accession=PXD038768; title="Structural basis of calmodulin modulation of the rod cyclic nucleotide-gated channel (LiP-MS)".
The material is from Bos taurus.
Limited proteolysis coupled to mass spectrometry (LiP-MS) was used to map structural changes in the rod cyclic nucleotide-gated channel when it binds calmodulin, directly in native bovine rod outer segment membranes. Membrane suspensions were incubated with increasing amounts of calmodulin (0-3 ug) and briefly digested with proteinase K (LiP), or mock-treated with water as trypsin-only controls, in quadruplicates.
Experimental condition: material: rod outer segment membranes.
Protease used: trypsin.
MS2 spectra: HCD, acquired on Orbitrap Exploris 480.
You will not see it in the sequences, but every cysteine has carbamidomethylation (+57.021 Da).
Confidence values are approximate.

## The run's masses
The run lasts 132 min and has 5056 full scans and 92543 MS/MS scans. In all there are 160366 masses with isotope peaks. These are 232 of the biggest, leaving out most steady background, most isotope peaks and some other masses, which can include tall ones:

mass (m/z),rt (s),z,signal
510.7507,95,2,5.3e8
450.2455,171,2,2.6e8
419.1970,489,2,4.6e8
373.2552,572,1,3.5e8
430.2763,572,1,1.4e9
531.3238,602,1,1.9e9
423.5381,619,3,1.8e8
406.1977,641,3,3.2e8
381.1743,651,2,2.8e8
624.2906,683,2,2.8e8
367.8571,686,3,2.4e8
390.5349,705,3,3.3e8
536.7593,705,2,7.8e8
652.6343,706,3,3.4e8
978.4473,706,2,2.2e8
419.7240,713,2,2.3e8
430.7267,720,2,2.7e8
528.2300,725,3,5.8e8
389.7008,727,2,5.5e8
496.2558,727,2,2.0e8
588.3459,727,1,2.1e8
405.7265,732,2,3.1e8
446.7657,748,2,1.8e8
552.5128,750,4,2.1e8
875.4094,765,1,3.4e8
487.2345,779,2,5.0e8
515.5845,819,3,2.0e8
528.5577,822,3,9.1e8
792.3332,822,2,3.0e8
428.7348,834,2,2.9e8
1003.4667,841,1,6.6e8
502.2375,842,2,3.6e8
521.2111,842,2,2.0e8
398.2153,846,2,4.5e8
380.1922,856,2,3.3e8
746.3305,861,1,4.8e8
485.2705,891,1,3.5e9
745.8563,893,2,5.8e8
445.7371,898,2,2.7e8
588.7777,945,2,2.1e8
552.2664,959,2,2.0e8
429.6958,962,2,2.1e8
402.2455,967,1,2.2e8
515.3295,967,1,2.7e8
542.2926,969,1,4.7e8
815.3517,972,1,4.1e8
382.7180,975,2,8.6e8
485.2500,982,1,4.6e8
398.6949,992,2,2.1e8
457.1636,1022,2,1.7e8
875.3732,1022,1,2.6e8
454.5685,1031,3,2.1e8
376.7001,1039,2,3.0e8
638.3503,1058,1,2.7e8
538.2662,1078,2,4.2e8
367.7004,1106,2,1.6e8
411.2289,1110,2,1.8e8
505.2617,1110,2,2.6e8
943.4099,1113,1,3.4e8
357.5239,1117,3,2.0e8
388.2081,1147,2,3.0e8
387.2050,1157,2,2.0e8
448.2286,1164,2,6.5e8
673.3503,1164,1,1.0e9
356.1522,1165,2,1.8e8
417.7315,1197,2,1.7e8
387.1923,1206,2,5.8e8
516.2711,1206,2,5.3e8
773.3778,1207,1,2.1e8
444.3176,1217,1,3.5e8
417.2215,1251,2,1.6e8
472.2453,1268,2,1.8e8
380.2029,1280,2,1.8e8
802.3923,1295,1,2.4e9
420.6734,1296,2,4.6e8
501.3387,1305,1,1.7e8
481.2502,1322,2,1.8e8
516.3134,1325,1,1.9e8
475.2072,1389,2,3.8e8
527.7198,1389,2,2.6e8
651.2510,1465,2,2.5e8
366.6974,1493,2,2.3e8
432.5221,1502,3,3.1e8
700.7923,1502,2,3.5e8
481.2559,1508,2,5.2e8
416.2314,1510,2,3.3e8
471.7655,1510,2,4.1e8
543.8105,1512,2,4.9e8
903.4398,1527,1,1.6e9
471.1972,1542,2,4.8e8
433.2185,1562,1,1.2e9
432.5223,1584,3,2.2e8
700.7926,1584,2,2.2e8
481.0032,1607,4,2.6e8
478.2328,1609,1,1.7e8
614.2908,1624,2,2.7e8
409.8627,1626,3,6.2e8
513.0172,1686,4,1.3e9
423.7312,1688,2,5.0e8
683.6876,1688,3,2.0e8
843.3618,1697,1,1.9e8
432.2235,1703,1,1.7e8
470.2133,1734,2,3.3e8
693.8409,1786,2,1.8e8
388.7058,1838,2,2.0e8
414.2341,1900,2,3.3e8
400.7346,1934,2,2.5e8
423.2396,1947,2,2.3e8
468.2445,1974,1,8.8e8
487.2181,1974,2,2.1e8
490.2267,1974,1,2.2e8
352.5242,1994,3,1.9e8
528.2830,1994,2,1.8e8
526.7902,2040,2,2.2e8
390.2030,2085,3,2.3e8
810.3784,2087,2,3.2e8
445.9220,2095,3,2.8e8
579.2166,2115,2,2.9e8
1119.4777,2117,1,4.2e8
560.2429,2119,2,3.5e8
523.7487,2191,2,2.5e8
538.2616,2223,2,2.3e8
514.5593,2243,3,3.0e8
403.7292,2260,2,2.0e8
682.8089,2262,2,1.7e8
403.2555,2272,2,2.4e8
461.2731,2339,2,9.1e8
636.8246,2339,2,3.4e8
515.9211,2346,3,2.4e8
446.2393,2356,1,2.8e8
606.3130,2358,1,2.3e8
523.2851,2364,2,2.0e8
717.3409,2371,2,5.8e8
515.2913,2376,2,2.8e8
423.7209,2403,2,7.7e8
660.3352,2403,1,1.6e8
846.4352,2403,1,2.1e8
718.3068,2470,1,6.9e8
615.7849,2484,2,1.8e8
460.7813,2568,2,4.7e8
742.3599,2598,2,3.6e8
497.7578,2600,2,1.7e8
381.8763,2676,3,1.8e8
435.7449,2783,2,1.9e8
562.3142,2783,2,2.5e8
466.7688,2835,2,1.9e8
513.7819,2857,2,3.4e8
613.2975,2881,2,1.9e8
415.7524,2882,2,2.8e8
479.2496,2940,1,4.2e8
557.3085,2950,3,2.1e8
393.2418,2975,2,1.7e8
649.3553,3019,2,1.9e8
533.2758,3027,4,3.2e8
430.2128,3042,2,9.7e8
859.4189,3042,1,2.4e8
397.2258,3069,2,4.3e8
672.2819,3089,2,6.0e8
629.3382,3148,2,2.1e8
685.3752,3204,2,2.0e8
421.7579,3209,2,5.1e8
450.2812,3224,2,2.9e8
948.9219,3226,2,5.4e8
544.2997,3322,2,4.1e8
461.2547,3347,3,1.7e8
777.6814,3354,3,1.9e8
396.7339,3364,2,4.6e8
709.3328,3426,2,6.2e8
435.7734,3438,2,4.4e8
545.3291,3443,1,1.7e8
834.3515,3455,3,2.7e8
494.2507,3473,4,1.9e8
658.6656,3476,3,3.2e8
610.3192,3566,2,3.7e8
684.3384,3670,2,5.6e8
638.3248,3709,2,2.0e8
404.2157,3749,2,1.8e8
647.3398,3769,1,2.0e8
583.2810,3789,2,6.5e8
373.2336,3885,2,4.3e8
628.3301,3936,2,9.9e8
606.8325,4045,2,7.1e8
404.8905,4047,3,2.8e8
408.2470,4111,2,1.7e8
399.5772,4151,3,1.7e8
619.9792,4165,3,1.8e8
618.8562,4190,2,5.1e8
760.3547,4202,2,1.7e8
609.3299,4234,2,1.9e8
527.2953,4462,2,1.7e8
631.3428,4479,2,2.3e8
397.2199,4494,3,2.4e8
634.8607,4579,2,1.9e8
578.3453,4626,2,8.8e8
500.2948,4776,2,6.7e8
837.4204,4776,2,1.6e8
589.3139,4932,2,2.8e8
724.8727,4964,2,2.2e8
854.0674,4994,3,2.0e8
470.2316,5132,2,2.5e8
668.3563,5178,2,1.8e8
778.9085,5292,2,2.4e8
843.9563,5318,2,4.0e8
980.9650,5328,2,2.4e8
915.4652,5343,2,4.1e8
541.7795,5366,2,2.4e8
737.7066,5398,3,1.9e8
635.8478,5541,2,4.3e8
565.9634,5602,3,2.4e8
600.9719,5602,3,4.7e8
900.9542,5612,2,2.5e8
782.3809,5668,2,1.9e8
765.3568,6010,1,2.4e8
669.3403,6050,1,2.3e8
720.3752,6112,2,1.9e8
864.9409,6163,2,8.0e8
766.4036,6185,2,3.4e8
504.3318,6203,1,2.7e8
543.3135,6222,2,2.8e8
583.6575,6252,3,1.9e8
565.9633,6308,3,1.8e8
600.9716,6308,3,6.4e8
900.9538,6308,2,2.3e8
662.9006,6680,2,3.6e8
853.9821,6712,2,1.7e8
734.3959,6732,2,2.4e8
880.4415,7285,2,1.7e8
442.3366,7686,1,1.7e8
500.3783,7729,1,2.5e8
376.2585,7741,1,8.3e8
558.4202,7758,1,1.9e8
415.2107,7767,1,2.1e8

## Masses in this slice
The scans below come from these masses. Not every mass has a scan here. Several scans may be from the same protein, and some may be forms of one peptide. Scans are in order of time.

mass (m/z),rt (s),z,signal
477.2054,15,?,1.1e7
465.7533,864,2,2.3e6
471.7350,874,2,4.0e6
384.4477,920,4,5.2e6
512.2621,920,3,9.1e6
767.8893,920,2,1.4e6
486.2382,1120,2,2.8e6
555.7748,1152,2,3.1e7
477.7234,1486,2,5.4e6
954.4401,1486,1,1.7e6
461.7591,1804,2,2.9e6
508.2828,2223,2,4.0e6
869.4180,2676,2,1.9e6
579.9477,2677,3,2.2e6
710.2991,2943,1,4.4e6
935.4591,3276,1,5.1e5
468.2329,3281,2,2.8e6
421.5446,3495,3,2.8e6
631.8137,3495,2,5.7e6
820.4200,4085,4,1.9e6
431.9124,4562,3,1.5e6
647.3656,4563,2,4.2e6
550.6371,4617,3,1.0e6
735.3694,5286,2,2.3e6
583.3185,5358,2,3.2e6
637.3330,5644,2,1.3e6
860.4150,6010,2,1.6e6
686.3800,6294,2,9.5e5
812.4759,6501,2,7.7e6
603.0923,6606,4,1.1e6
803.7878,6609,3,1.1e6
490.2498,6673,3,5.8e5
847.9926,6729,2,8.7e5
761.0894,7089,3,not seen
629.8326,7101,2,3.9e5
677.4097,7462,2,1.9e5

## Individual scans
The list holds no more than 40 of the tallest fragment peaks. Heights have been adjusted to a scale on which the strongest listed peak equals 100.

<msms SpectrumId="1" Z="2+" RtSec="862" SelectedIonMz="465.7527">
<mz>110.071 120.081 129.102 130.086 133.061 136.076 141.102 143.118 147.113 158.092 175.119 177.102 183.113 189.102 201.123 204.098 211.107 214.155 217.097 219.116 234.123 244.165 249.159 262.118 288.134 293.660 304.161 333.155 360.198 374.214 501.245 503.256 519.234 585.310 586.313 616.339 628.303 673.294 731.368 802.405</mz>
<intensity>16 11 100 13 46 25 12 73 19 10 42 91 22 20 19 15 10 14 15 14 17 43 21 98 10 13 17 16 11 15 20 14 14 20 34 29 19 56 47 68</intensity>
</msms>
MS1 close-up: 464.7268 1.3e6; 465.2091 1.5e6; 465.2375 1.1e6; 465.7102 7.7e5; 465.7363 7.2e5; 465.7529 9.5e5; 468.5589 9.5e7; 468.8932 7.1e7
Candidate: KADLEAQR - 99%
Protein: Ras-related protein Rab-14 (RAB14, Q3ZBG1)
Marked peaks: y(1) 175.12, y(3) 374.21, y(4) 503.26, y(5) 616.34, y(6) 731.37, y(7) 802.41, y(1)-NH3 158.09, b(2)-NH3 183.11

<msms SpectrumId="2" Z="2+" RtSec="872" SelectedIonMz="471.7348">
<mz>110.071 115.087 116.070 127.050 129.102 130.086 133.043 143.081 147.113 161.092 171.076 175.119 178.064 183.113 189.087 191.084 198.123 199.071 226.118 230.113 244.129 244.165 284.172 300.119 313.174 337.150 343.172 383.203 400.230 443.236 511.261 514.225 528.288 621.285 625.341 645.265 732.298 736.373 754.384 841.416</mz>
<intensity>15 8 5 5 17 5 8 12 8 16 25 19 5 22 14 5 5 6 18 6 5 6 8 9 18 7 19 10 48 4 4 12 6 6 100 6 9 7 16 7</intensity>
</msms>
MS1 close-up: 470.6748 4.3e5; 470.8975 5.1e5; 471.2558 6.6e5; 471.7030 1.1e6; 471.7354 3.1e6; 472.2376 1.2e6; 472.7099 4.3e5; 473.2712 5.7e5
Candidate: TSEPQPQR - 99%
Protein: Ras-related protein Rab-14 (RAB14, Q3ZBG1)
Marked peaks: y(1) 175.12, y(3) 400.23, y(4) 528.29, y(5) 625.34, y(5)(2+) 313.17, y(6) 754.38, y(7) 841.42, b(2) 189.09, y(3)-NH3 383.20, y(4)-NH3 511.26, y(6)-H2O 736.37, b(2)-H2O 171.08, b(3)-H2O 300.12, a(2) 161.09, internal-PQ-CO 198.12, internal-PQ 226.12

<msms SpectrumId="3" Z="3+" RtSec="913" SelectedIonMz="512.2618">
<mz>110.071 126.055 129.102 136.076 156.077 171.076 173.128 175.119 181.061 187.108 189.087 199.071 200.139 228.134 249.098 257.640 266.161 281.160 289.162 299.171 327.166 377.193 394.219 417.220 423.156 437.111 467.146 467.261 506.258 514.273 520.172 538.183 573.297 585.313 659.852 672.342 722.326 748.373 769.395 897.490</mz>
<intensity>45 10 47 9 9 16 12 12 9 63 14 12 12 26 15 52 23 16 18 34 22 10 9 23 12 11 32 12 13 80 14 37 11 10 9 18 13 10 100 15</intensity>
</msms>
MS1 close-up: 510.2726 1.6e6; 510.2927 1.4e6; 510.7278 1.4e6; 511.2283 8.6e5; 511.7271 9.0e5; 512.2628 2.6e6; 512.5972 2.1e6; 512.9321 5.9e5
Candidate: ESGVQHKPSAPQGGR - 99%
Protein: Ras-related protein Rab-14 (RAB14, Q3ZBG1)
Marked peaks: y(1) 175.12, y(3) 289.16, y(4) 417.22, y(5) 514.27, y(5)(2+) 257.64, y(6) 585.31, y(7) 672.34, y(8) 769.40, y(9) 897.49, y(13)(2+) 659.85, y(11)-NH3(2+) 573.30, b(2)-H2O 199.07, b(7)-H2O 748.37, a(2) 189.09, p-H2O(3+) 506.26, internal-VQ-CO 200.14, internal-VQ 228.13, internal-HK 266.16, internal-QHK 394.22, Imm-H 110.07

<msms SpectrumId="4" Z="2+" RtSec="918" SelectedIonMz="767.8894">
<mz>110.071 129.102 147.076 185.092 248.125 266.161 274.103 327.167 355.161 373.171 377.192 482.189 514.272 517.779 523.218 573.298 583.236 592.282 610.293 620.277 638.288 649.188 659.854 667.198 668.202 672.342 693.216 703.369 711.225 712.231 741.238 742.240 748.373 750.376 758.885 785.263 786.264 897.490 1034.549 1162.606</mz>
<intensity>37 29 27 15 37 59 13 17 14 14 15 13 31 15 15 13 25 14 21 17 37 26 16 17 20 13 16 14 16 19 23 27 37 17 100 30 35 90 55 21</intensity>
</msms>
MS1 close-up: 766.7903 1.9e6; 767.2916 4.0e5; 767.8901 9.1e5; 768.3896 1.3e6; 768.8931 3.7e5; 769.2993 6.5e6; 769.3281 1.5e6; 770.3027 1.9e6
The same neutral mass as scan 3, in a different charge state and at about the same time. Recurring here: scan 3's y(5), y(7), y(9) and y(13)(2+).
Candidate: ESGVQHKPSAPQGGR - 99%
Protein: Ras-related protein Rab-14 (RAB14, Q3ZBG1)
Marked peaks: y(5) 514.27, y(7) 672.34, y(9) 897.49, y(10) 1034.55, y(10)(2+) 517.78, y(11) 1162.61, y(13)(2+) 659.85, y(14)(2+) 703.37, b(3) 274.10, b(4) 373.17, b(6) 638.29, y(11)-NH3(2+) 573.30, b(4)-H2O 355.16, b(6)-H2O 620.28, b(7)-H2O 748.37, a(6) 610.29, p-H2O(2+) 758.89, internal-PS 185.09, internal-HK 266.16, Imm-H 110.07

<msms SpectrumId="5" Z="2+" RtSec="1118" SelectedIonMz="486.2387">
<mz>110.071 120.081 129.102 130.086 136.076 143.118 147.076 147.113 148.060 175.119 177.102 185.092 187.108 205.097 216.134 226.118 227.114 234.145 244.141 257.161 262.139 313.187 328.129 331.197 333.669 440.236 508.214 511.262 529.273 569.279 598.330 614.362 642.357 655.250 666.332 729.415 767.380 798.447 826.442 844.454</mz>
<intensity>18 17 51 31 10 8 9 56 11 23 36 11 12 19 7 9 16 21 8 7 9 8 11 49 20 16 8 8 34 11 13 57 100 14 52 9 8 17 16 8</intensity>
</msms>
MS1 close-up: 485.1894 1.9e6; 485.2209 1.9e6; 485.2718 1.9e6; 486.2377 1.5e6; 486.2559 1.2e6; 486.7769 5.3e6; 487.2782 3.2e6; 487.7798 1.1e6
Candidate: GFTPEHQR - 99%
Protein: Lysosomal acid glucosylceramidase (GBA1, Q2KHZ8)
Marked peaks: y(1) 175.12, y(3) 440.24, y(4) 569.28, y(5) 666.33, y(5)(2+) 333.67, y(6) 767.38, b(2) 205.10, a(2) 177.10, Imm-H 110.07, Imm-F 120.08

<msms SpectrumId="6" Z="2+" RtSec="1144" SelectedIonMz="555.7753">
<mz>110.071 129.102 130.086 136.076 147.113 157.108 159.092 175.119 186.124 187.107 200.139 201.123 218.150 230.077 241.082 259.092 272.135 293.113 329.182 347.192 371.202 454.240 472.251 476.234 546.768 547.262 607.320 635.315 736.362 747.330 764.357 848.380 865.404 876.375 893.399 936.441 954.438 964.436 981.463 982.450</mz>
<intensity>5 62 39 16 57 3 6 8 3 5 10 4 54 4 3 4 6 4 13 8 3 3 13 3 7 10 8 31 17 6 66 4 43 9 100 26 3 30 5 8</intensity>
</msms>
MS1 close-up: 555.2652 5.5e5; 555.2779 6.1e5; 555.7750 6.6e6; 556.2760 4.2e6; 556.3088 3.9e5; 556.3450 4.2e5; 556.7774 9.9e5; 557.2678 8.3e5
Candidate: RDVTYEEAK - 99%
Protein: Ras-related protein Rab-14 (RAB14, Q3ZBG1)
Marked peaks: y(1) 147.11, y(2) 218.15, y(3) 347.19, y(4) 476.23, y(8) 954.44, b(2) 272.14, b(3) 371.20, b(4) 472.25, b(5) 635.32, b(6) 764.36, b(7) 893.40, b(8) 964.44, y(1)-H2O 129.10, y(1)-NH3 130.09, y(2)-H2O 200.14, y(2)-NH3 201.12, y(3)-H2O 329.18, b(4)-H2O 454.24, b(6)-NH3 747.33, b(7)-NH3 876.38, a(5) 607.32, a(6) 736.36, a(7) 865.40, a(8) 936.44, p-H2O(2+) 546.77, p-NH3(2+) 547.26, internal-EE-H2O 241.08, internal-EE 259.09, internal-YE 293.11, Imm-Y 136.08

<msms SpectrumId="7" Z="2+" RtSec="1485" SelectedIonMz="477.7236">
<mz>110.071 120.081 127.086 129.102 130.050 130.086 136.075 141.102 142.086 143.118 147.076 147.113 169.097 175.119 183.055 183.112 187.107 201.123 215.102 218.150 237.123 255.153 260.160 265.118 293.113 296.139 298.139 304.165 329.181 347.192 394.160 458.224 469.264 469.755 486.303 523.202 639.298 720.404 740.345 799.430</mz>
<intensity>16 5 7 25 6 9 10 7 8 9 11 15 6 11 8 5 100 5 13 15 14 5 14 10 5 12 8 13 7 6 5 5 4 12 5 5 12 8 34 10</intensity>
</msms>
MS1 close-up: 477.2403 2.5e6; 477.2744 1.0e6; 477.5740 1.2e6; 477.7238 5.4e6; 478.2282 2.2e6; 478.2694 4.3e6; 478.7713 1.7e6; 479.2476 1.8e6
Relative to scan 6, this peptide measures about 156.10 Da lighter. Shared peaks include scan 6's y(1), y(2) and y(3). Shifted by that mass: that scan's b(3) to 215.10 (b(2) here).
Candidate: DVTYEEAK - 90%
Protein: Ras-related protein Rab-14 (RAB14, Q3ZBG1)
Marked peaks: y(1) 147.11, y(2) 218.15, y(3) 347.19, y(5) 639.30, y(6) 740.35, b(2) 215.10, y(1)-H2O 129.10, y(1)-NH3 130.09, y(2)-NH3 201.12, y(3)-H2O 329.18, y(4)-H2O 458.22, b(3)-H2O 298.14, a(2) 187.11, internal-TY-CO 237.12, internal-TY 265.12, internal-YE 293.11, internal-TYE 394.16, internal-TYEE 523.20, Imm-Y 136.08

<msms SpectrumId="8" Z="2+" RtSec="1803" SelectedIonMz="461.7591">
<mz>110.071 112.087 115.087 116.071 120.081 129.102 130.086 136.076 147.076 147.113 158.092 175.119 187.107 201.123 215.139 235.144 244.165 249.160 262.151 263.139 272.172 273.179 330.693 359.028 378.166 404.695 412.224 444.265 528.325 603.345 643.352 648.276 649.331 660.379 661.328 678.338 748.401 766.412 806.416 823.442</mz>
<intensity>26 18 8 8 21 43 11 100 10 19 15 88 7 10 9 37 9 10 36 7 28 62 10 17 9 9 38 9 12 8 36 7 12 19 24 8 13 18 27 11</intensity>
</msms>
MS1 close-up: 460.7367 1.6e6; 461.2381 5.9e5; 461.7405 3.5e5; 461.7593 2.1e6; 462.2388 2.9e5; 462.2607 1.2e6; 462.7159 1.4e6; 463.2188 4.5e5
Candidate: VYDITRR - 90%
Protein: Ras-related protein Rab-14 (RAB14, Q3ZBG1)
Marked peaks: y(1) 175.12, y(4)(2+) 273.18, y(5) 660.38, y(5)(2+) 330.69, y(6) 823.44, y(6)(2+) 412.22, b(2) 263.14, b(3) 378.17, b(6) 748.40, y(1)-NH3 158.09, y(4)-NH3 528.33, y(5)-NH3 643.35, y(6)-NH3 806.42, a(2) 235.14, internal-IT 215.14, Imm-R-NH3 112.09, Imm-Y 136.08

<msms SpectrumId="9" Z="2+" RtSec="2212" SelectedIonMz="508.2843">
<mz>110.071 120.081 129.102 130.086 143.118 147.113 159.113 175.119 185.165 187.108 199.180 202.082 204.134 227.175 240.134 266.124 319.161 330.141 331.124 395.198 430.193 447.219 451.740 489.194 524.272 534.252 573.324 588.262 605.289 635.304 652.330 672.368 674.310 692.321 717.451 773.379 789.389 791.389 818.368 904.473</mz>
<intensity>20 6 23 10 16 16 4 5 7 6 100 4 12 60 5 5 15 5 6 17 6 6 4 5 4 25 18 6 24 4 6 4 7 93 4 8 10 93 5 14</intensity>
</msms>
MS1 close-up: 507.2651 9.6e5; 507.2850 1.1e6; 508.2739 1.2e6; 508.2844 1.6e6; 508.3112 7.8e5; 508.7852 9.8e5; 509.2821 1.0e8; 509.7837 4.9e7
Candidate: LLHQFTEK - 99%
Protein: Ras-related protein Rab-14 (RAB14, Q3ZBG1)
Marked peaks: y(1) 147.11, y(4) 524.27, y(5) 652.33, y(6) 789.39, y(6)(2+) 395.20, y(7)(2+) 451.74, b(2) 227.18, y(1)-H2O 129.10, y(1)-NH3 130.09, y(5)-NH3 635.30, a(2) 199.18, Imm-H 110.07, Imm-F 120.08

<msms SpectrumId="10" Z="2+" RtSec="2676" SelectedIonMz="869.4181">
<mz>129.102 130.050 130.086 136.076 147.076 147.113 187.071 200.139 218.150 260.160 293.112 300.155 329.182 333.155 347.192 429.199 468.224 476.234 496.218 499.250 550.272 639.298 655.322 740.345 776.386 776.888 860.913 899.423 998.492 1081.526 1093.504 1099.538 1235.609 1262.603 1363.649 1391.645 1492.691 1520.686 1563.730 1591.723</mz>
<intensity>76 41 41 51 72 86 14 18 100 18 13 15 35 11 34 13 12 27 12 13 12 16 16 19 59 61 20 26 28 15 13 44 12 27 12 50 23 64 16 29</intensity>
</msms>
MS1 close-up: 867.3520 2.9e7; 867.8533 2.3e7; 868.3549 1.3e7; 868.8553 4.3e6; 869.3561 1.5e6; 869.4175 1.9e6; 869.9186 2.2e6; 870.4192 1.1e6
Compared with scan 6, this peptide measures about 627.29 Da heavier. The peaks in common include that scan's y(1), y(2), y(3) and y(4). Moved by the same mass: that scan's b(2) to 899.42 (b(8) here), b(3) to 998.49 (b(9) here), b(4) to 1099.54 (b(10) here), b(5) to 1262.60 (b(11) here), b(6) to 1391.65 (b(12) here).
Candidate: ADLEAQRDVTYEEAK - 99%
Protein: Ras-related protein Rab-14 (RAB14, Q3ZBG1)
Marked peaks: y(1) 147.11, y(2) 218.15, y(3) 347.19, y(4) 476.23, y(5) 639.30, y(6) 740.35, y(11)(2+) 655.32, y(13)(2+) 776.39, b(2) 187.07, b(3) 300.16, b(4) 429.20, b(8) 899.42, b(9) 998.49, b(10) 1099.54, b(10)(2+) 550.27, b(11) 1262.60, b(12) 1391.65, b(13) 1520.69, b(14) 1591.72, y(1)-H2O 129.10, y(1)-NH3 130.09, y(2)-H2O 200.14, y(3)-H2O 329.18, b(10)-H2O 1081.53, a(12) 1363.65, a(13) 1492.69, a(14) 1563.73, p-NH3(2+) 860.91, internal-YE 293.11, Imm-Y 136.08, y(13)(2+) iso1 776.89

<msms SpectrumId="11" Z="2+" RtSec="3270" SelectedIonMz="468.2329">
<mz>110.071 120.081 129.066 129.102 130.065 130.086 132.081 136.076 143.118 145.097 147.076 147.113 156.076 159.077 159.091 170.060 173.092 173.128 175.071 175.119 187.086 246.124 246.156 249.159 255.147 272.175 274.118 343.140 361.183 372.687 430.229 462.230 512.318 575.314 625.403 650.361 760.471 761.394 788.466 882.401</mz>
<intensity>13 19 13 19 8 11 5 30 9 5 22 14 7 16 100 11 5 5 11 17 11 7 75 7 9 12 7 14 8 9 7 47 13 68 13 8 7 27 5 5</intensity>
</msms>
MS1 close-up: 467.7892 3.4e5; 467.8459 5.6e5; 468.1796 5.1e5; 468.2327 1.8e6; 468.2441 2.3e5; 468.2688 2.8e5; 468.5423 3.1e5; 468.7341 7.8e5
Candidate: SSWLTDAR - 99%
Protein: Ras-related protein Rab-14 (RAB14, Q3ZBG1)
Marked peaks: y(1) 175.12, y(2) 246.16, y(3) 361.18, y(4) 462.23, y(5) 575.31, y(6) 761.39, b(2) 175.07, y(6)-NH3(2+) 372.69, b(3)-H2O 343.14, a(2) 147.08, internal-SW-CO 246.12, internal-SW 274.12, Imm-W 159.09

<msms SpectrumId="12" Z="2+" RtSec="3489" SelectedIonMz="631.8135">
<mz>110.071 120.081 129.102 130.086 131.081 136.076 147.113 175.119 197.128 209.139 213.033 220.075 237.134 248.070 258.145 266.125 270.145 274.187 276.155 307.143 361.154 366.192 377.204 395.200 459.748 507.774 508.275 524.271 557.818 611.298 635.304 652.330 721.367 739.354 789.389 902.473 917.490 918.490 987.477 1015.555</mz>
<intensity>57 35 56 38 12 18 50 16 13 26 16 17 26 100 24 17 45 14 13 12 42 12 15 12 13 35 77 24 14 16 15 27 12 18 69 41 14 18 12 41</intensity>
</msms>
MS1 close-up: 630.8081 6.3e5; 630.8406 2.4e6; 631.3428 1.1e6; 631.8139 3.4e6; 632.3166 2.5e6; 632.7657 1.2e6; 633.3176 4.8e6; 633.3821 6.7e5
Against scan 9, this peptide measures about 247.06 Da heavier. The peaks in common include that scan's y(1), y(4), y(5), y(6) and y(6)(2+).
Candidate: SCLLHQFTEK - 99%
Protein: Ras-related protein Rab-14 (RAB14, Q3ZBG1)
Marked peaks: y(1) 147.11, y(2) 276.16, y(3) 377.20, y(4) 524.27, y(5) 652.33, y(6) 789.39, y(6)(2+) 395.20, y(7) 902.47, y(8) 1015.56, b(2) 248.07, b(3) 361.15, b(5) 611.30, b(6) 739.35, b(8) 987.48, y(1)-H2O 129.10, y(1)-NH3 130.09, y(2)-H2O 258.15, y(5)-NH3 635.30, a(2) 220.08, internal-HQ 266.13, Imm-H 110.07, Imm-F 120.08

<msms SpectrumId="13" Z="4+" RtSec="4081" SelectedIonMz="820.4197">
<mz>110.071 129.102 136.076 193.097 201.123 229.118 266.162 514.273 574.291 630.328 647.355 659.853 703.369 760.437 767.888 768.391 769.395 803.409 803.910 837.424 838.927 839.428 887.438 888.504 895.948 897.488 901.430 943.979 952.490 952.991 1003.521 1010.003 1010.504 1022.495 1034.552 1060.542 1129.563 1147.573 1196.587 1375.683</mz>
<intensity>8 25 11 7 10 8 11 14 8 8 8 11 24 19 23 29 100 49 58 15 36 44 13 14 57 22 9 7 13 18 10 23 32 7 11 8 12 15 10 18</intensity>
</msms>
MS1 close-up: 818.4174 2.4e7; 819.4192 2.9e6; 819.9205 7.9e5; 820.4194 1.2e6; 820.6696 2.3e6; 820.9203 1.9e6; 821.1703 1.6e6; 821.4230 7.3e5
Compared with scan 4, this peptide measures about 1743.89 Da heavier. Shared peaks include that scan's y(5), y(9), y(10), y(13)(2+) and y(14)(2+).
Candidate: KIYQNIQDGSLDLNAAESGVQHKPSAPQGGR - 99%
Protein: Ras-related protein Rab-14 (RAB14, Q3ZBG1)
Marked peaks: y(5) 514.27, y(8) 769.40, y(9) 897.49, y(10) 1034.55, y(13)(2+) 659.85, y(14)(2+) 703.37, y(15)(2+) 767.89, y(16)(2+) 803.41, y(17)(2+) 838.93, y(18)(2+) 895.95, y(19)(2+) 952.49, y(20)(2+) 1010.00, b(5) 647.36, b(6) 760.44, b(8) 1003.52, b(9) 1060.54, b(10) 1147.57, b(10)(2+) 574.29, b(12) 1375.68, b(15)(2+) 837.42, y(18)-NH3(2+) 887.44, y(19)-NH3(2+) 943.98, b(5)-NH3 630.33, b(10)-H2O 1129.56, internal-SL 201.12, internal-LD 229.12, internal-HK 266.16, Imm-H 110.07, Imm-Y 136.08, y(15)(2+) iso1 768.39, y(16)(2+) iso1 803.91, y(17)(2+) iso1 839.43, y(19)(2+) iso1 952.99, y(20)(2+) iso1 1010.50

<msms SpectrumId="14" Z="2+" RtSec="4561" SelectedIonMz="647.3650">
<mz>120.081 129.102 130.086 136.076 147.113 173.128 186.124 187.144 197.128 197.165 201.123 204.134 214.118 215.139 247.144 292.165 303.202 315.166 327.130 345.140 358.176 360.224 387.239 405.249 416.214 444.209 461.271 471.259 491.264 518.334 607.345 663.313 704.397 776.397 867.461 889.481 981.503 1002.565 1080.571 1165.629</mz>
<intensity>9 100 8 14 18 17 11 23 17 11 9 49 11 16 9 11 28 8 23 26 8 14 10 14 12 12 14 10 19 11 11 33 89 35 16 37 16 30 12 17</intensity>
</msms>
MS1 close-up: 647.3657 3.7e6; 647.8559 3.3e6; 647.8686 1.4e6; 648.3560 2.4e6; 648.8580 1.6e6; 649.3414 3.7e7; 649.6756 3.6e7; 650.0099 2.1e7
Candidate: KYIIIGDMGVGK - 99%
Protein: Ras-related protein Rab-14 (RAB14, Q3ZBG1)
Marked peaks: y(1) 147.11, y(2) 204.13, y(3) 303.20, y(4) 360.22, y(5) 491.26, y(7) 663.31, y(8) 776.40, y(9) 889.48, y(10) 1002.57, y(11) 1165.63, b(2) 292.17, b(3) 405.25, b(4) 518.33, y(1)-H2O 129.10, y(1)-NH3 130.09, y(2)-H2O 186.12, b(3)-H2O 387.24, internal-GVG 214.12, Imm-Y 136.08

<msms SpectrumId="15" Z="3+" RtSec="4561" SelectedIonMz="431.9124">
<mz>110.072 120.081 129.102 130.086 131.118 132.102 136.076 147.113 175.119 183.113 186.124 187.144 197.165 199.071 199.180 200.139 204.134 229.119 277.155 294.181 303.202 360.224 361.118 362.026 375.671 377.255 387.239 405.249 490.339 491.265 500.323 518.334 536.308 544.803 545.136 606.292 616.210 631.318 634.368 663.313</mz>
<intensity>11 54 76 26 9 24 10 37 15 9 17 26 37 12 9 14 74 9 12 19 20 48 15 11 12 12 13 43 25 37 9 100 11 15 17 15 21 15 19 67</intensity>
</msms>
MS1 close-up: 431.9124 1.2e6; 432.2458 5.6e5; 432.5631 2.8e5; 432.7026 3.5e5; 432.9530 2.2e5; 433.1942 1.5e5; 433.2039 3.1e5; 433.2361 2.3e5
The same neutral mass as scan 14, in a different charge state and at about the same time. The peaks in common include scan 14's b(3), b(4), y(1), y(2), y(3), y(4), y(5) and y(7).
Candidate: KYIIIGDMGVGK - 99%
Protein: Ras-related protein Rab-14 (RAB14, Q3ZBG1)
Marked peaks: y(1) 147.11, y(2) 204.13, y(3) 303.20, y(4) 360.22, y(5) 491.27, y(6) 606.29, y(7) 663.31, b(3) 405.25, b(4) 518.33, y(1)-H2O 129.10, y(1)-NH3 130.09, y(2)-H2O 186.12, b(3)-H2O 387.24, b(4)-H2O 500.32, a(3) 377.26, a(4) 490.34, internal-YI 277.16, internal-GDMG 361.12, Imm-Y 136.08

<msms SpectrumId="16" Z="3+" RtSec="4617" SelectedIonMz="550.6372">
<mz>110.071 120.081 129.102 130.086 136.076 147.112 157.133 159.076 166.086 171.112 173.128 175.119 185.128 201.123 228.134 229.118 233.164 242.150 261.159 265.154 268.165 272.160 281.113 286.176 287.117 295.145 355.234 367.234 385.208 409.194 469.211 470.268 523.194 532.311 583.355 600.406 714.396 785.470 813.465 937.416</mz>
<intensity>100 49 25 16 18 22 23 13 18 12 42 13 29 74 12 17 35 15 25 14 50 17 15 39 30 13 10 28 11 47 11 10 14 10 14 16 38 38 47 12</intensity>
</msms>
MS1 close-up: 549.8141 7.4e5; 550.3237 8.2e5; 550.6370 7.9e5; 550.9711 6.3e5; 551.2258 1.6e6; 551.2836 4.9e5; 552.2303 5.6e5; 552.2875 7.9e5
Candidate: RHDPTSENILQLVK - 80%
Protein: Serine/threonine-protein kinase (PRKD1, A0A3Q1N9F5), if the peptide is right
Marked peaks: y(1) 147.11, y(5) 600.41, b(3) 409.19, b(8) 937.42, b(8)(2+) 469.21, y(1)-H2O 129.10, y(1)-NH3 130.09, b(5)-H2O(2+) 295.15, internal-ILQ 355.23, Imm-H 110.07

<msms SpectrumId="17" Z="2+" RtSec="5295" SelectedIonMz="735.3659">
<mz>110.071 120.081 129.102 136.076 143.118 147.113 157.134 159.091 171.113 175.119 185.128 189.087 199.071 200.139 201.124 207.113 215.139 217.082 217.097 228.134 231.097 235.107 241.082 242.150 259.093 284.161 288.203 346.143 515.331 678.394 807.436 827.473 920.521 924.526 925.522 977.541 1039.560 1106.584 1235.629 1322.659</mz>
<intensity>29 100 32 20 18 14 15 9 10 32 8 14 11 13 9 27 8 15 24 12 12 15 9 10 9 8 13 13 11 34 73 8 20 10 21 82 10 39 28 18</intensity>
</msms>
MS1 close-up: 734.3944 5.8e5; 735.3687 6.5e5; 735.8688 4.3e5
Candidate: FSEEGIEYNIIR - 99%
Protein: Lysosomal acid glucosylceramidase (GBA1, Q2KHZ8)
Marked peaks: y(1) 175.12, y(2) 288.20, y(4) 515.33, y(5) 678.39, y(6) 807.44, y(7) 920.52, y(8) 977.54, y(9) 1106.58, y(10) 1235.63, y(11) 1322.66, b(2) 235.11, b(2)-H2O 217.10, b(3)-H2O 346.14, a(2) 207.11, internal-GI-CO 143.12, internal-GI 171.11, internal-SE-CO 189.09, internal-SE-H2O 199.07, internal-NI-CO 200.14, internal-SE 217.08, internal-NI 228.13, internal-EE-CO 231.10, internal-EE-H2O 241.08, internal-EE 259.09, Imm-F 120.08, Imm-Y 136.08

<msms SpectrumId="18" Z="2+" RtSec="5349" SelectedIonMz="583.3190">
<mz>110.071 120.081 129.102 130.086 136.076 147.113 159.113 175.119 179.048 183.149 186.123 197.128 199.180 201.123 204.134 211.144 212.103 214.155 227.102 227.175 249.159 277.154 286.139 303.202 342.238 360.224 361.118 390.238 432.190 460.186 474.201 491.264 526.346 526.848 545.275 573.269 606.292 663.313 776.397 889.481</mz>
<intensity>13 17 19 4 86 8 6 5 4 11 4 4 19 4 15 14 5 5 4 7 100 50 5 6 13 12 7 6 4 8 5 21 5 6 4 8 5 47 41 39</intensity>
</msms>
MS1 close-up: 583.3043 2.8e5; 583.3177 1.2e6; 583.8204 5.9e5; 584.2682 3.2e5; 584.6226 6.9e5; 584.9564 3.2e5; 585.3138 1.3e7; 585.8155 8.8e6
Compared with scan 15, this peptide measures about 128.09 Da lighter. The peaks in common include scan 15's y(1), y(2), y(3), y(4), y(5), y(6) and y(7). Moved by the same mass: that scan's b(3) to 277.15 (b(2) here), b(4) to 390.24 (b(3) here).
Candidate: YIIIGDMGVGK - 99%
Protein: Ras-related protein Rab-14 (RAB14, Q3ZBG1)
Marked peaks: y(1) 147.11, y(2) 204.13, y(3) 303.20, y(4) 360.22, y(5) 491.26, y(6) 606.29, y(7) 663.31, y(8) 776.40, y(9) 889.48, b(2) 277.15, b(3) 390.24, y(1)-H2O 129.10, y(1)-NH3 130.09, y(2)-H2O 186.12, a(2) 249.16, internal-II-CO 199.18, internal-II 227.18, internal-IGD 286.14, internal-GDMG 361.12, Imm-Y 136.08

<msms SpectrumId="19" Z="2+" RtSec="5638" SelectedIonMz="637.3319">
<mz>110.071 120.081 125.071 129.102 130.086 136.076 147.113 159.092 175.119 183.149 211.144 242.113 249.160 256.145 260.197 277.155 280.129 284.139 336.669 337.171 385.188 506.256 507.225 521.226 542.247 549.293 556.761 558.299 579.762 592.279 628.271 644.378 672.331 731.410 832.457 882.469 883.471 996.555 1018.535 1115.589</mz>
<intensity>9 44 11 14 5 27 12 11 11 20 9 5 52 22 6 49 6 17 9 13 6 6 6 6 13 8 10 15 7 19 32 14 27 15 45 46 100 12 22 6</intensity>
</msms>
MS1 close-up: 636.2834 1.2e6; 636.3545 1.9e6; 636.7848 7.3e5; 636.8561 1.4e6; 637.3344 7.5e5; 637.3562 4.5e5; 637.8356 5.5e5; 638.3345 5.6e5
Candidate: ASPWTSPTWLK - 99%
Protein: Lysosomal acid glucosylceramidase (GBA1, Q2KHZ8)
Marked peaks: y(1) 147.11, y(2) 260.20, y(5) 644.38, y(6) 731.41, y(7) 832.46, y(8) 1018.54, y(9) 1115.59, y(9)(2+) 558.30, y(1)-H2O 129.10, y(1)-NH3 130.09, y(9)-H2O(2+) 549.29, internal-PWT 385.19, Imm-W 159.09

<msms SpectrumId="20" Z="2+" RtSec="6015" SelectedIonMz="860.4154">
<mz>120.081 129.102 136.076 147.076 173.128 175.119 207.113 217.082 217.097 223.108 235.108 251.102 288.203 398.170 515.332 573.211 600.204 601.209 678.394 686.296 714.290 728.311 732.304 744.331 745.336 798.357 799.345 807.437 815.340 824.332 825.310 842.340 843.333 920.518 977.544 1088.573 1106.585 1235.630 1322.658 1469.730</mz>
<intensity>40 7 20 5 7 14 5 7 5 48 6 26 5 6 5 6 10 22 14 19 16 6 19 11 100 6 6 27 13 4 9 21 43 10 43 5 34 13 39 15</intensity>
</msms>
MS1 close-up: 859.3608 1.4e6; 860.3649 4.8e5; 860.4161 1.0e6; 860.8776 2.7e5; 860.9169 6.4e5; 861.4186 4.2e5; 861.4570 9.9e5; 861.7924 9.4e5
Compared with scan 17, the neutral mass is about 250.10 Da heavier. The peaks in common include that scan's y(4), y(5), y(6), y(7), y(8), y(9), y(10) and y(11).
Candidate: SYFSEEGIEYNIIR - 99%
Protein: Lysosomal acid glucosylceramidase (GBA1, Q2KHZ8)
Marked peaks: y(1) 175.12, y(2) 288.20, y(4) 515.33, y(5) 678.39, y(6) 807.44, y(7) 920.52, y(8) 977.54, y(9) 1106.59, y(10) 1235.63, y(11) 1322.66, y(12) 1469.73, b(2) 251.10, b(3) 398.17, y(9)-H2O 1088.57, a(2) 223.11, internal-FS-CO 207.11, internal-SE 217.08, internal-FS-H2O 217.10, internal-FS 235.11, Imm-F 120.08, Imm-Y 136.08

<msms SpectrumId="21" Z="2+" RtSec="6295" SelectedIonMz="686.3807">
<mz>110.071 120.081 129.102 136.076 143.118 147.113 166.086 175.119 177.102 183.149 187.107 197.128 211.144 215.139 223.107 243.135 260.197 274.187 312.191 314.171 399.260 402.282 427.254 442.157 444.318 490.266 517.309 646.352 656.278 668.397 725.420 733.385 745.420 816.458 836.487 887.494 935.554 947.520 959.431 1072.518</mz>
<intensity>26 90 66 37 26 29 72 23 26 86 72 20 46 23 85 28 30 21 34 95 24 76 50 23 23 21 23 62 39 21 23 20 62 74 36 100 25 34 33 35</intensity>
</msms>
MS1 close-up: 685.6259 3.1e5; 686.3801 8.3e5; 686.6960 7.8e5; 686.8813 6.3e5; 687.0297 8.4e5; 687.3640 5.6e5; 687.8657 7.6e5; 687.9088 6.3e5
Candidate: DVPLTIKDPAVGF - 80%
Protein: Lysosomal acid glucosylceramidase (GBA1, Q2KHZ8), if the peptide is right
Marked peaks: y(1) 166.09, y(2) 223.11, y(5) 490.27, y(7) 733.39, y(9) 947.52, a(2) 187.11, internal-PLT 312.19, internal-PLTIKD 668.40, Imm-F 120.08

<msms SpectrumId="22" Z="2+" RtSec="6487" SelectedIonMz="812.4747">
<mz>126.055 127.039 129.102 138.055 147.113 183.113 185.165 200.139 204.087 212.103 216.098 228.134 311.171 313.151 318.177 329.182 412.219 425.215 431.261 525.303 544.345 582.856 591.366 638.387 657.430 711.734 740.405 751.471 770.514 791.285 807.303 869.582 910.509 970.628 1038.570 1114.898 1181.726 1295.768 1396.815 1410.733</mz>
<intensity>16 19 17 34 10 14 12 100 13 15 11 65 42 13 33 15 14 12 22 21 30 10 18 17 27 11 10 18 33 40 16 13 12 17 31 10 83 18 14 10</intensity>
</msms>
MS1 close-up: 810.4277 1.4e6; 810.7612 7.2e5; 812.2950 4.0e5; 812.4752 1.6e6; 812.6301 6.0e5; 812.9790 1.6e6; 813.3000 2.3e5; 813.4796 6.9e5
Candidate: NLTNPNTVIILIGNK - 99%
Protein: Ras-related protein Rab-14 (RAB14, Q3ZBG1)
Marked peaks: y(1) 147.11, y(3) 318.18, y(4) 431.26, y(5) 544.35, y(6) 657.43, y(7) 770.51, y(8) 869.58, y(9) 970.63, y(11) 1181.73, y(11)(2+) 591.37, y(12) 1295.77, y(13) 1396.82, b(2) 228.13, b(3) 329.18, y(1)-H2O 129.10, y(11)-NH3(2+) 582.86, b(3)-H2O 311.17, b(4)-H2O 425.22, a(2) 200.14, internal-NP 212.10, internal-TN 216.10, internal-TNP 313.15, internal-PNTV 412.22, internal-PNTVI 525.30, internal-PNTVII 638.39

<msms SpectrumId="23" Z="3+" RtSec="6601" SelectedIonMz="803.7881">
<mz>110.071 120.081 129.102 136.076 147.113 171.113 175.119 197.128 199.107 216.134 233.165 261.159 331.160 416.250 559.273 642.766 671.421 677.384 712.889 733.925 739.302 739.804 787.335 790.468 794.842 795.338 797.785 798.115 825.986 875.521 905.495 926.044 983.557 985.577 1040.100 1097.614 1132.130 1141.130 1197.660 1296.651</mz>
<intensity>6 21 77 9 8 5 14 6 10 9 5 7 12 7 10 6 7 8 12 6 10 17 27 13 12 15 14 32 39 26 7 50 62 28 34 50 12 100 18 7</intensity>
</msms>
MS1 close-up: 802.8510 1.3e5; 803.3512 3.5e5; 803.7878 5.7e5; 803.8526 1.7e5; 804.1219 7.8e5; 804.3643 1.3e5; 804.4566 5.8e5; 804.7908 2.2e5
Candidate: KSDLDTVALLRPDGSAVAVVLNR - 99%
Protein: Lysosomal acid glucosylceramidase (GBA1, Q2KHZ8)
Marked peaks: y(1) 175.12, y(6) 671.42, y(10) 985.58, y(12) 1197.66, y(13)(2+) 677.38, y(14)(2+) 733.93, y(15)(2+) 790.47, y(16)(2+) 825.99, y(17)(2+) 875.52, y(18)(2+) 926.04, y(19)(2+) 983.56, y(20)(2+) 1040.10, y(21)(2+) 1097.61, y(22)(2+) 1141.13, b(2) 216.13, b(3) 331.16, b(5) 559.27, b(13)(2+) 712.89, b(18)(2+) 905.50, y(22)-H2O(2+) 1132.13, b(2)-NH3 199.11, p-H2O(3+) 797.79, p-NH3(3+) 798.12, internal-VA 171.11

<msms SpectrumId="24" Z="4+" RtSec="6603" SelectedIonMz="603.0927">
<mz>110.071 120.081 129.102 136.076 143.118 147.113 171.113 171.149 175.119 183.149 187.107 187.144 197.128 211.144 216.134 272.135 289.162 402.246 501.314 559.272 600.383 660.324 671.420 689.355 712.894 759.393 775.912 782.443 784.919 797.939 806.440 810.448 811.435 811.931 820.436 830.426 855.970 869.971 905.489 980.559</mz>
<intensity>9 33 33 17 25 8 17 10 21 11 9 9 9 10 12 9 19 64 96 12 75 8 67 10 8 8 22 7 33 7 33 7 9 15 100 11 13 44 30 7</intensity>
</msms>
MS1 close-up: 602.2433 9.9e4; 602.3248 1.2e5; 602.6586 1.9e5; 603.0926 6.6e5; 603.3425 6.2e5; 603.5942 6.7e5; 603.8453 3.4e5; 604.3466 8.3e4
Same neutral mass as scan 23, in a different charge state and at about the same time. Recurring here: that scan's b(2), b(5), b(13)(2+), b(18)(2+), y(1) and y(6).
Candidate: KSDLDTVALLRPDGSAVAVVLNR - 99%
Protein: Lysosomal acid glucosylceramidase (GBA1, Q2KHZ8)
Marked peaks: y(1) 175.12, y(2) 289.16, y(3) 402.25, y(4) 501.31, y(5) 600.38, y(6) 671.42, b(2) 216.13, b(5) 559.27, b(6) 660.32, b(7) 759.39, b(8) 830.43, b(13)(2+) 712.89, b(15)(2+) 784.92, b(16)(2+) 820.44, b(17)(2+) 869.97, b(18)(2+) 905.49, y(2)-NH3 272.14, b(15)-H2O(2+) 775.91, b(16)-H2O(2+) 811.44, b(16)-NH3(2+) 811.93, internal-VA-CO 143.12, internal-VA 171.11

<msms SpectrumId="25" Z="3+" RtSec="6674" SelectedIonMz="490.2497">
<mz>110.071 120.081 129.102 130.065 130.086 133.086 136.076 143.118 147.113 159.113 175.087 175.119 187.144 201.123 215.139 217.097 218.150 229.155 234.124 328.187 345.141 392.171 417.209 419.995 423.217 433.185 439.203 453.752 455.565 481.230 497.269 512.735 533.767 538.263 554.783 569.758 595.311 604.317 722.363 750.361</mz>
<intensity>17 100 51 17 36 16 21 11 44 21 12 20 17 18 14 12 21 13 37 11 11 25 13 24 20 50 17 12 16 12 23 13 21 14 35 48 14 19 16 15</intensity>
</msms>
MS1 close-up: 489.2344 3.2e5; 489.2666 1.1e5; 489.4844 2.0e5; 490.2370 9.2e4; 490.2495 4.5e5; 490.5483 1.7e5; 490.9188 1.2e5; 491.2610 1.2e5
Candidate: NFVDSPIIVDIAK, carrying a calcium ion in place of two protons (+37.947 Da) at an undetermined site - 90%
Protein: Lysosomal acid glucosylceramidase (GBA1, Q2KHZ8)
Marked peaks: y(1) 147.11, y(2) 218.15, y(8)(2+) 453.75, y(9)(2+) 497.27, y(10)(2+) 554.78, y(11)(2+) 604.32, y(1)-H2O 129.10, y(1)-NH3 130.09, y(2)-NH3 201.12, y(11)-H2O(2+) 595.31, a(2) 234.12, Imm-F 120.08

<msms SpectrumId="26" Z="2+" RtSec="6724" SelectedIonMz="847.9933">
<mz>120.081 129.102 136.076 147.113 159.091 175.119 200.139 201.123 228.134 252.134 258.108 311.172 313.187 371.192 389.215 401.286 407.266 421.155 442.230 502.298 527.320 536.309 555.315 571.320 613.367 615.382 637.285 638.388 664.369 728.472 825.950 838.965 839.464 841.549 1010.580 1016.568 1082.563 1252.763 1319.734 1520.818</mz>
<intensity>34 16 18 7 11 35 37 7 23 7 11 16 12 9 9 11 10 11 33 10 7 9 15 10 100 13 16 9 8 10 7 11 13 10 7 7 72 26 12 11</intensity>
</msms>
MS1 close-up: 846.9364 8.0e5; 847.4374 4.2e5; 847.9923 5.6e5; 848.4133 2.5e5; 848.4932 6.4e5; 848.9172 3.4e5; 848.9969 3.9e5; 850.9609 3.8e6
Compared with scan 22, the neutral mass is about 71.04 Da heavier. Shared peaks include scan 22's b(2). Shifted by that mass: scan 22's y(3) to 389.22 (y(4) here), y(4) to 502.30 (y(5) here), y(5) to 615.38 (y(6) here), y(6) to 728.47 (y(7) here), y(7) to 841.55 (y(8) here).
Candidate: NLTNPNTVIILIGNKA - 90%
Protein: Ras-related protein Rab-14 (RAB14, Q3ZBG1)
Marked peaks: y(4) 389.22, y(5) 502.30, y(6) 615.38, y(7) 728.47, y(8) 841.55, y(12) 1252.76, b(2) 228.13, y(2)-NH3 201.12, b(3)-H2O 311.17, a(2) 200.14, internal-PNTVII 638.39

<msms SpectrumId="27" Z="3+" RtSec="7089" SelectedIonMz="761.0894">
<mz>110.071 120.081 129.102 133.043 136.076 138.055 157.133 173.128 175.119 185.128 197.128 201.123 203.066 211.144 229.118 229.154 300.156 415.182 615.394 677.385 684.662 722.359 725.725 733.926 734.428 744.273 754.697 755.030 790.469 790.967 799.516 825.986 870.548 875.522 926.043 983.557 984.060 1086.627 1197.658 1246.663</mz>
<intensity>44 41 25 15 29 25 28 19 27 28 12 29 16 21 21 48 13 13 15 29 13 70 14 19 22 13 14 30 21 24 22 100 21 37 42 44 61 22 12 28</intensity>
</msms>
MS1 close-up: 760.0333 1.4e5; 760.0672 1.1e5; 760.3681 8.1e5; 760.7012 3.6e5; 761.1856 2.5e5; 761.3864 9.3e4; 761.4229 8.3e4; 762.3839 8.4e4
Against scan 23, this peptide measures about 128.10 Da lighter. Recurring here: that scan's y(12), y(13)(2+), y(14)(2+), y(15)(2+), y(16)(2+), y(17)(2+), y(18)(2+) and y(19)(2+). Moved by the same mass: scan 23's b(3) to 203.07 (b(2) here).
Candidate: SDLDTVALLRPDGSAVAVVLNR - 90%
Protein: Lysosomal acid glucosylceramidase (GBA1, Q2KHZ8)
Marked peaks: y(1) 175.12, y(12) 1197.66, y(13)(2+) 677.39, y(14)(2+) 733.93, y(15)(2+) 790.47, y(16)(2+) 825.99, y(17)(2+) 875.52, y(18)(2+) 926.04, y(19)(2+) 983.56, b(2) 203.07, y(14)(2+) iso1 734.43, y(15)(2+) iso1 790.97, y(19)(2+) iso1 984.06

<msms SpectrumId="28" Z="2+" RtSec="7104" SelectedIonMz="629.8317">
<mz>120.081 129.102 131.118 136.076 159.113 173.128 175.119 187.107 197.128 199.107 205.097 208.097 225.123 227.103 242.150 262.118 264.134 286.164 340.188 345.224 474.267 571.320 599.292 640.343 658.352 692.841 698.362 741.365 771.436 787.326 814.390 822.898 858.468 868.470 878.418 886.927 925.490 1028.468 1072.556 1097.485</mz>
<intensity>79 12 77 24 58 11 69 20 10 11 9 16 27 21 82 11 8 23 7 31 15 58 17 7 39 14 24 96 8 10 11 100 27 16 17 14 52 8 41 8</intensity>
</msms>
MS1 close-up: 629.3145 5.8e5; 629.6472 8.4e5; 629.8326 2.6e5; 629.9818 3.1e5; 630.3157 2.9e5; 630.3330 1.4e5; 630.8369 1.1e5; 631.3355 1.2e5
Candidate: SVFGGLVNYFR - 99%
Protein: Synaptosomal-associated protein 29 (SNAP29, Q0II86)
Marked peaks: y(1) 175.12, y(4) 599.29, y(5) 698.36, y(7) 868.47, y(8) 925.49, y(9) 1072.56, b(2) 187.11, a(2) 159.11, internal-FGG 262.12, Imm-F 120.08, Imm-Y 136.08

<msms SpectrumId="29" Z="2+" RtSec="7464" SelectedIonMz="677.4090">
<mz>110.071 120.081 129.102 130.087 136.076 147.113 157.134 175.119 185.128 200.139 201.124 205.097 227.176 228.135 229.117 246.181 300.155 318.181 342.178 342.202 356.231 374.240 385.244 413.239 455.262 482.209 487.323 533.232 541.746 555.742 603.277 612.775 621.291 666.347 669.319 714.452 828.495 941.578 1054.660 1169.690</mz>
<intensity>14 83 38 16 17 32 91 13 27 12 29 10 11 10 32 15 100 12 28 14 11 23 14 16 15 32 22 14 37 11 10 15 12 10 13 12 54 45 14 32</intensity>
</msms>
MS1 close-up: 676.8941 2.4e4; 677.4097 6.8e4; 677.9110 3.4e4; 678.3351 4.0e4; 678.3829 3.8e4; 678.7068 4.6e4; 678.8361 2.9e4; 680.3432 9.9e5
Candidate: AIDLINNLLQVK - 99%
Protein: Serine/threonine-protein kinase (PRKD1, A0A3Q1N9F5)
Marked peaks: y(1) 147.11, y(2) 246.18, y(3) 374.24, y(4) 487.32, y(6) 714.45, y(7) 828.50, y(8) 941.58, y(9) 1054.66, y(10) 1169.69, b(2) 185.13, b(3) 300.16, b(4) 413.24, y(1)-H2O 129.10, y(1)-NH3 130.09, y(3)-H2O 356.23, a(2) 157.13, a(4) 385.24, internal-IN-CO 200.14, internal-ID-CO 201.12, internal-LI 227.18, internal-IN 228.14, internal-ID 229.12, internal-INN 342.18, internal-IDL 342.20, internal-LINN 455.26

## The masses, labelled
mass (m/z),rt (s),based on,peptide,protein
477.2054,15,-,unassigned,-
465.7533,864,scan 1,KADLEAQR,RAB14
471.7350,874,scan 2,TSEPQPQR,RAB14
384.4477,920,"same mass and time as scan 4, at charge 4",ESGVQHKPSAPQGGR,RAB14
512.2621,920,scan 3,ESGVQHKPSAPQGGR,RAB14
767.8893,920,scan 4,ESGVQHKPSAPQGGR,RAB14
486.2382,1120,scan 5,GFTPEHQR,GBA1
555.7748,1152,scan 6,RDVTYEEAK,RAB14
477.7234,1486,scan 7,DVTYEEAK,RAB14
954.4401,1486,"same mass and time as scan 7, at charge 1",DVTYEEAK,RAB14
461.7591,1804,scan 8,VYDITRR,RAB14
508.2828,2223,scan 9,LLHQFTEK,RAB14
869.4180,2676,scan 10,ADLEAQRDVTYEEAK,RAB14
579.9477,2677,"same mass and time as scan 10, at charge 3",ADLEAQRDVTYEEAK,RAB14
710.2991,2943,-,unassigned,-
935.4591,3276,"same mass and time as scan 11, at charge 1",SSWLTDAR,RAB14
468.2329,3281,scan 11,SSWLTDAR,RAB14
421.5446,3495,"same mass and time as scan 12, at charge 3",SCLLHQFTEK,RAB14
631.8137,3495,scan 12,SCLLHQFTEK,RAB14
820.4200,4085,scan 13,KIYQNIQDGSLDLNAAESGVQHKPSAPQGGR,RAB14
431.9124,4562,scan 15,KYIIIGDMGVGK,RAB14
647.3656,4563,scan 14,KYIIIGDMGVGK,RAB14
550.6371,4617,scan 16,RHDPTSENILQLVK (uncertain),"PRKD1, if the peptide is right"
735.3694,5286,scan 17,FSEEGIEYNIIR,GBA1
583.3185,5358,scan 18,YIIIGDMGVGK,RAB14
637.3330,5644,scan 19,ASPWTSPTWLK,GBA1
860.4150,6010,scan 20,SYFSEEGIEYNIIR,GBA1
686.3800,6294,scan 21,DVPLTIKDPAVGF (uncertain),"GBA1, if the peptide is right"
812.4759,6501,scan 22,NLTNPNTVIILIGNK,RAB14
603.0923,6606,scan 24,KSDLDTVALLRPDGSAVAVVLNR,GBA1
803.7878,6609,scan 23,KSDLDTVALLRPDGSAVAVVLNR,GBA1
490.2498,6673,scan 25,NFVDSPIIVDIAK + a calcium ion in place of two protons (+37.947 Da) (site open),GBA1
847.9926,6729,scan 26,NLTNPNTVIILIGNKA,RAB14
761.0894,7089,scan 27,SDLDTVALLRPDGSAVAVVLNR,GBA1
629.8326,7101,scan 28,SVFGGLVNYFR,SNAP29
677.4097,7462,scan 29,AIDLINNLLQVK,PRKD1

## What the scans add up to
- Scans 1, 2, 3, 4, 6, 7, 8, 9, 10, 11, 12, 13, 14, 15, 18, 22 and 26: 15 peptides of Ras-related protein Rab-14 (RAB14, Q3ZBG1). These scans cover residues 13-34, 90-96, 103-140, 171-201 and 203-210 of its 215 residues.
- Scans 5, 17, 19, 20, 23, 24, 25 and 27: 7 peptides of Lysosomal acid glucosylceramidase (GBA1, Q2KHZ8). These scans cover residues 146-159, 215-225, 289-296, 435-447 and 480-502 of its 536 residues. Scan 21 may belong here too.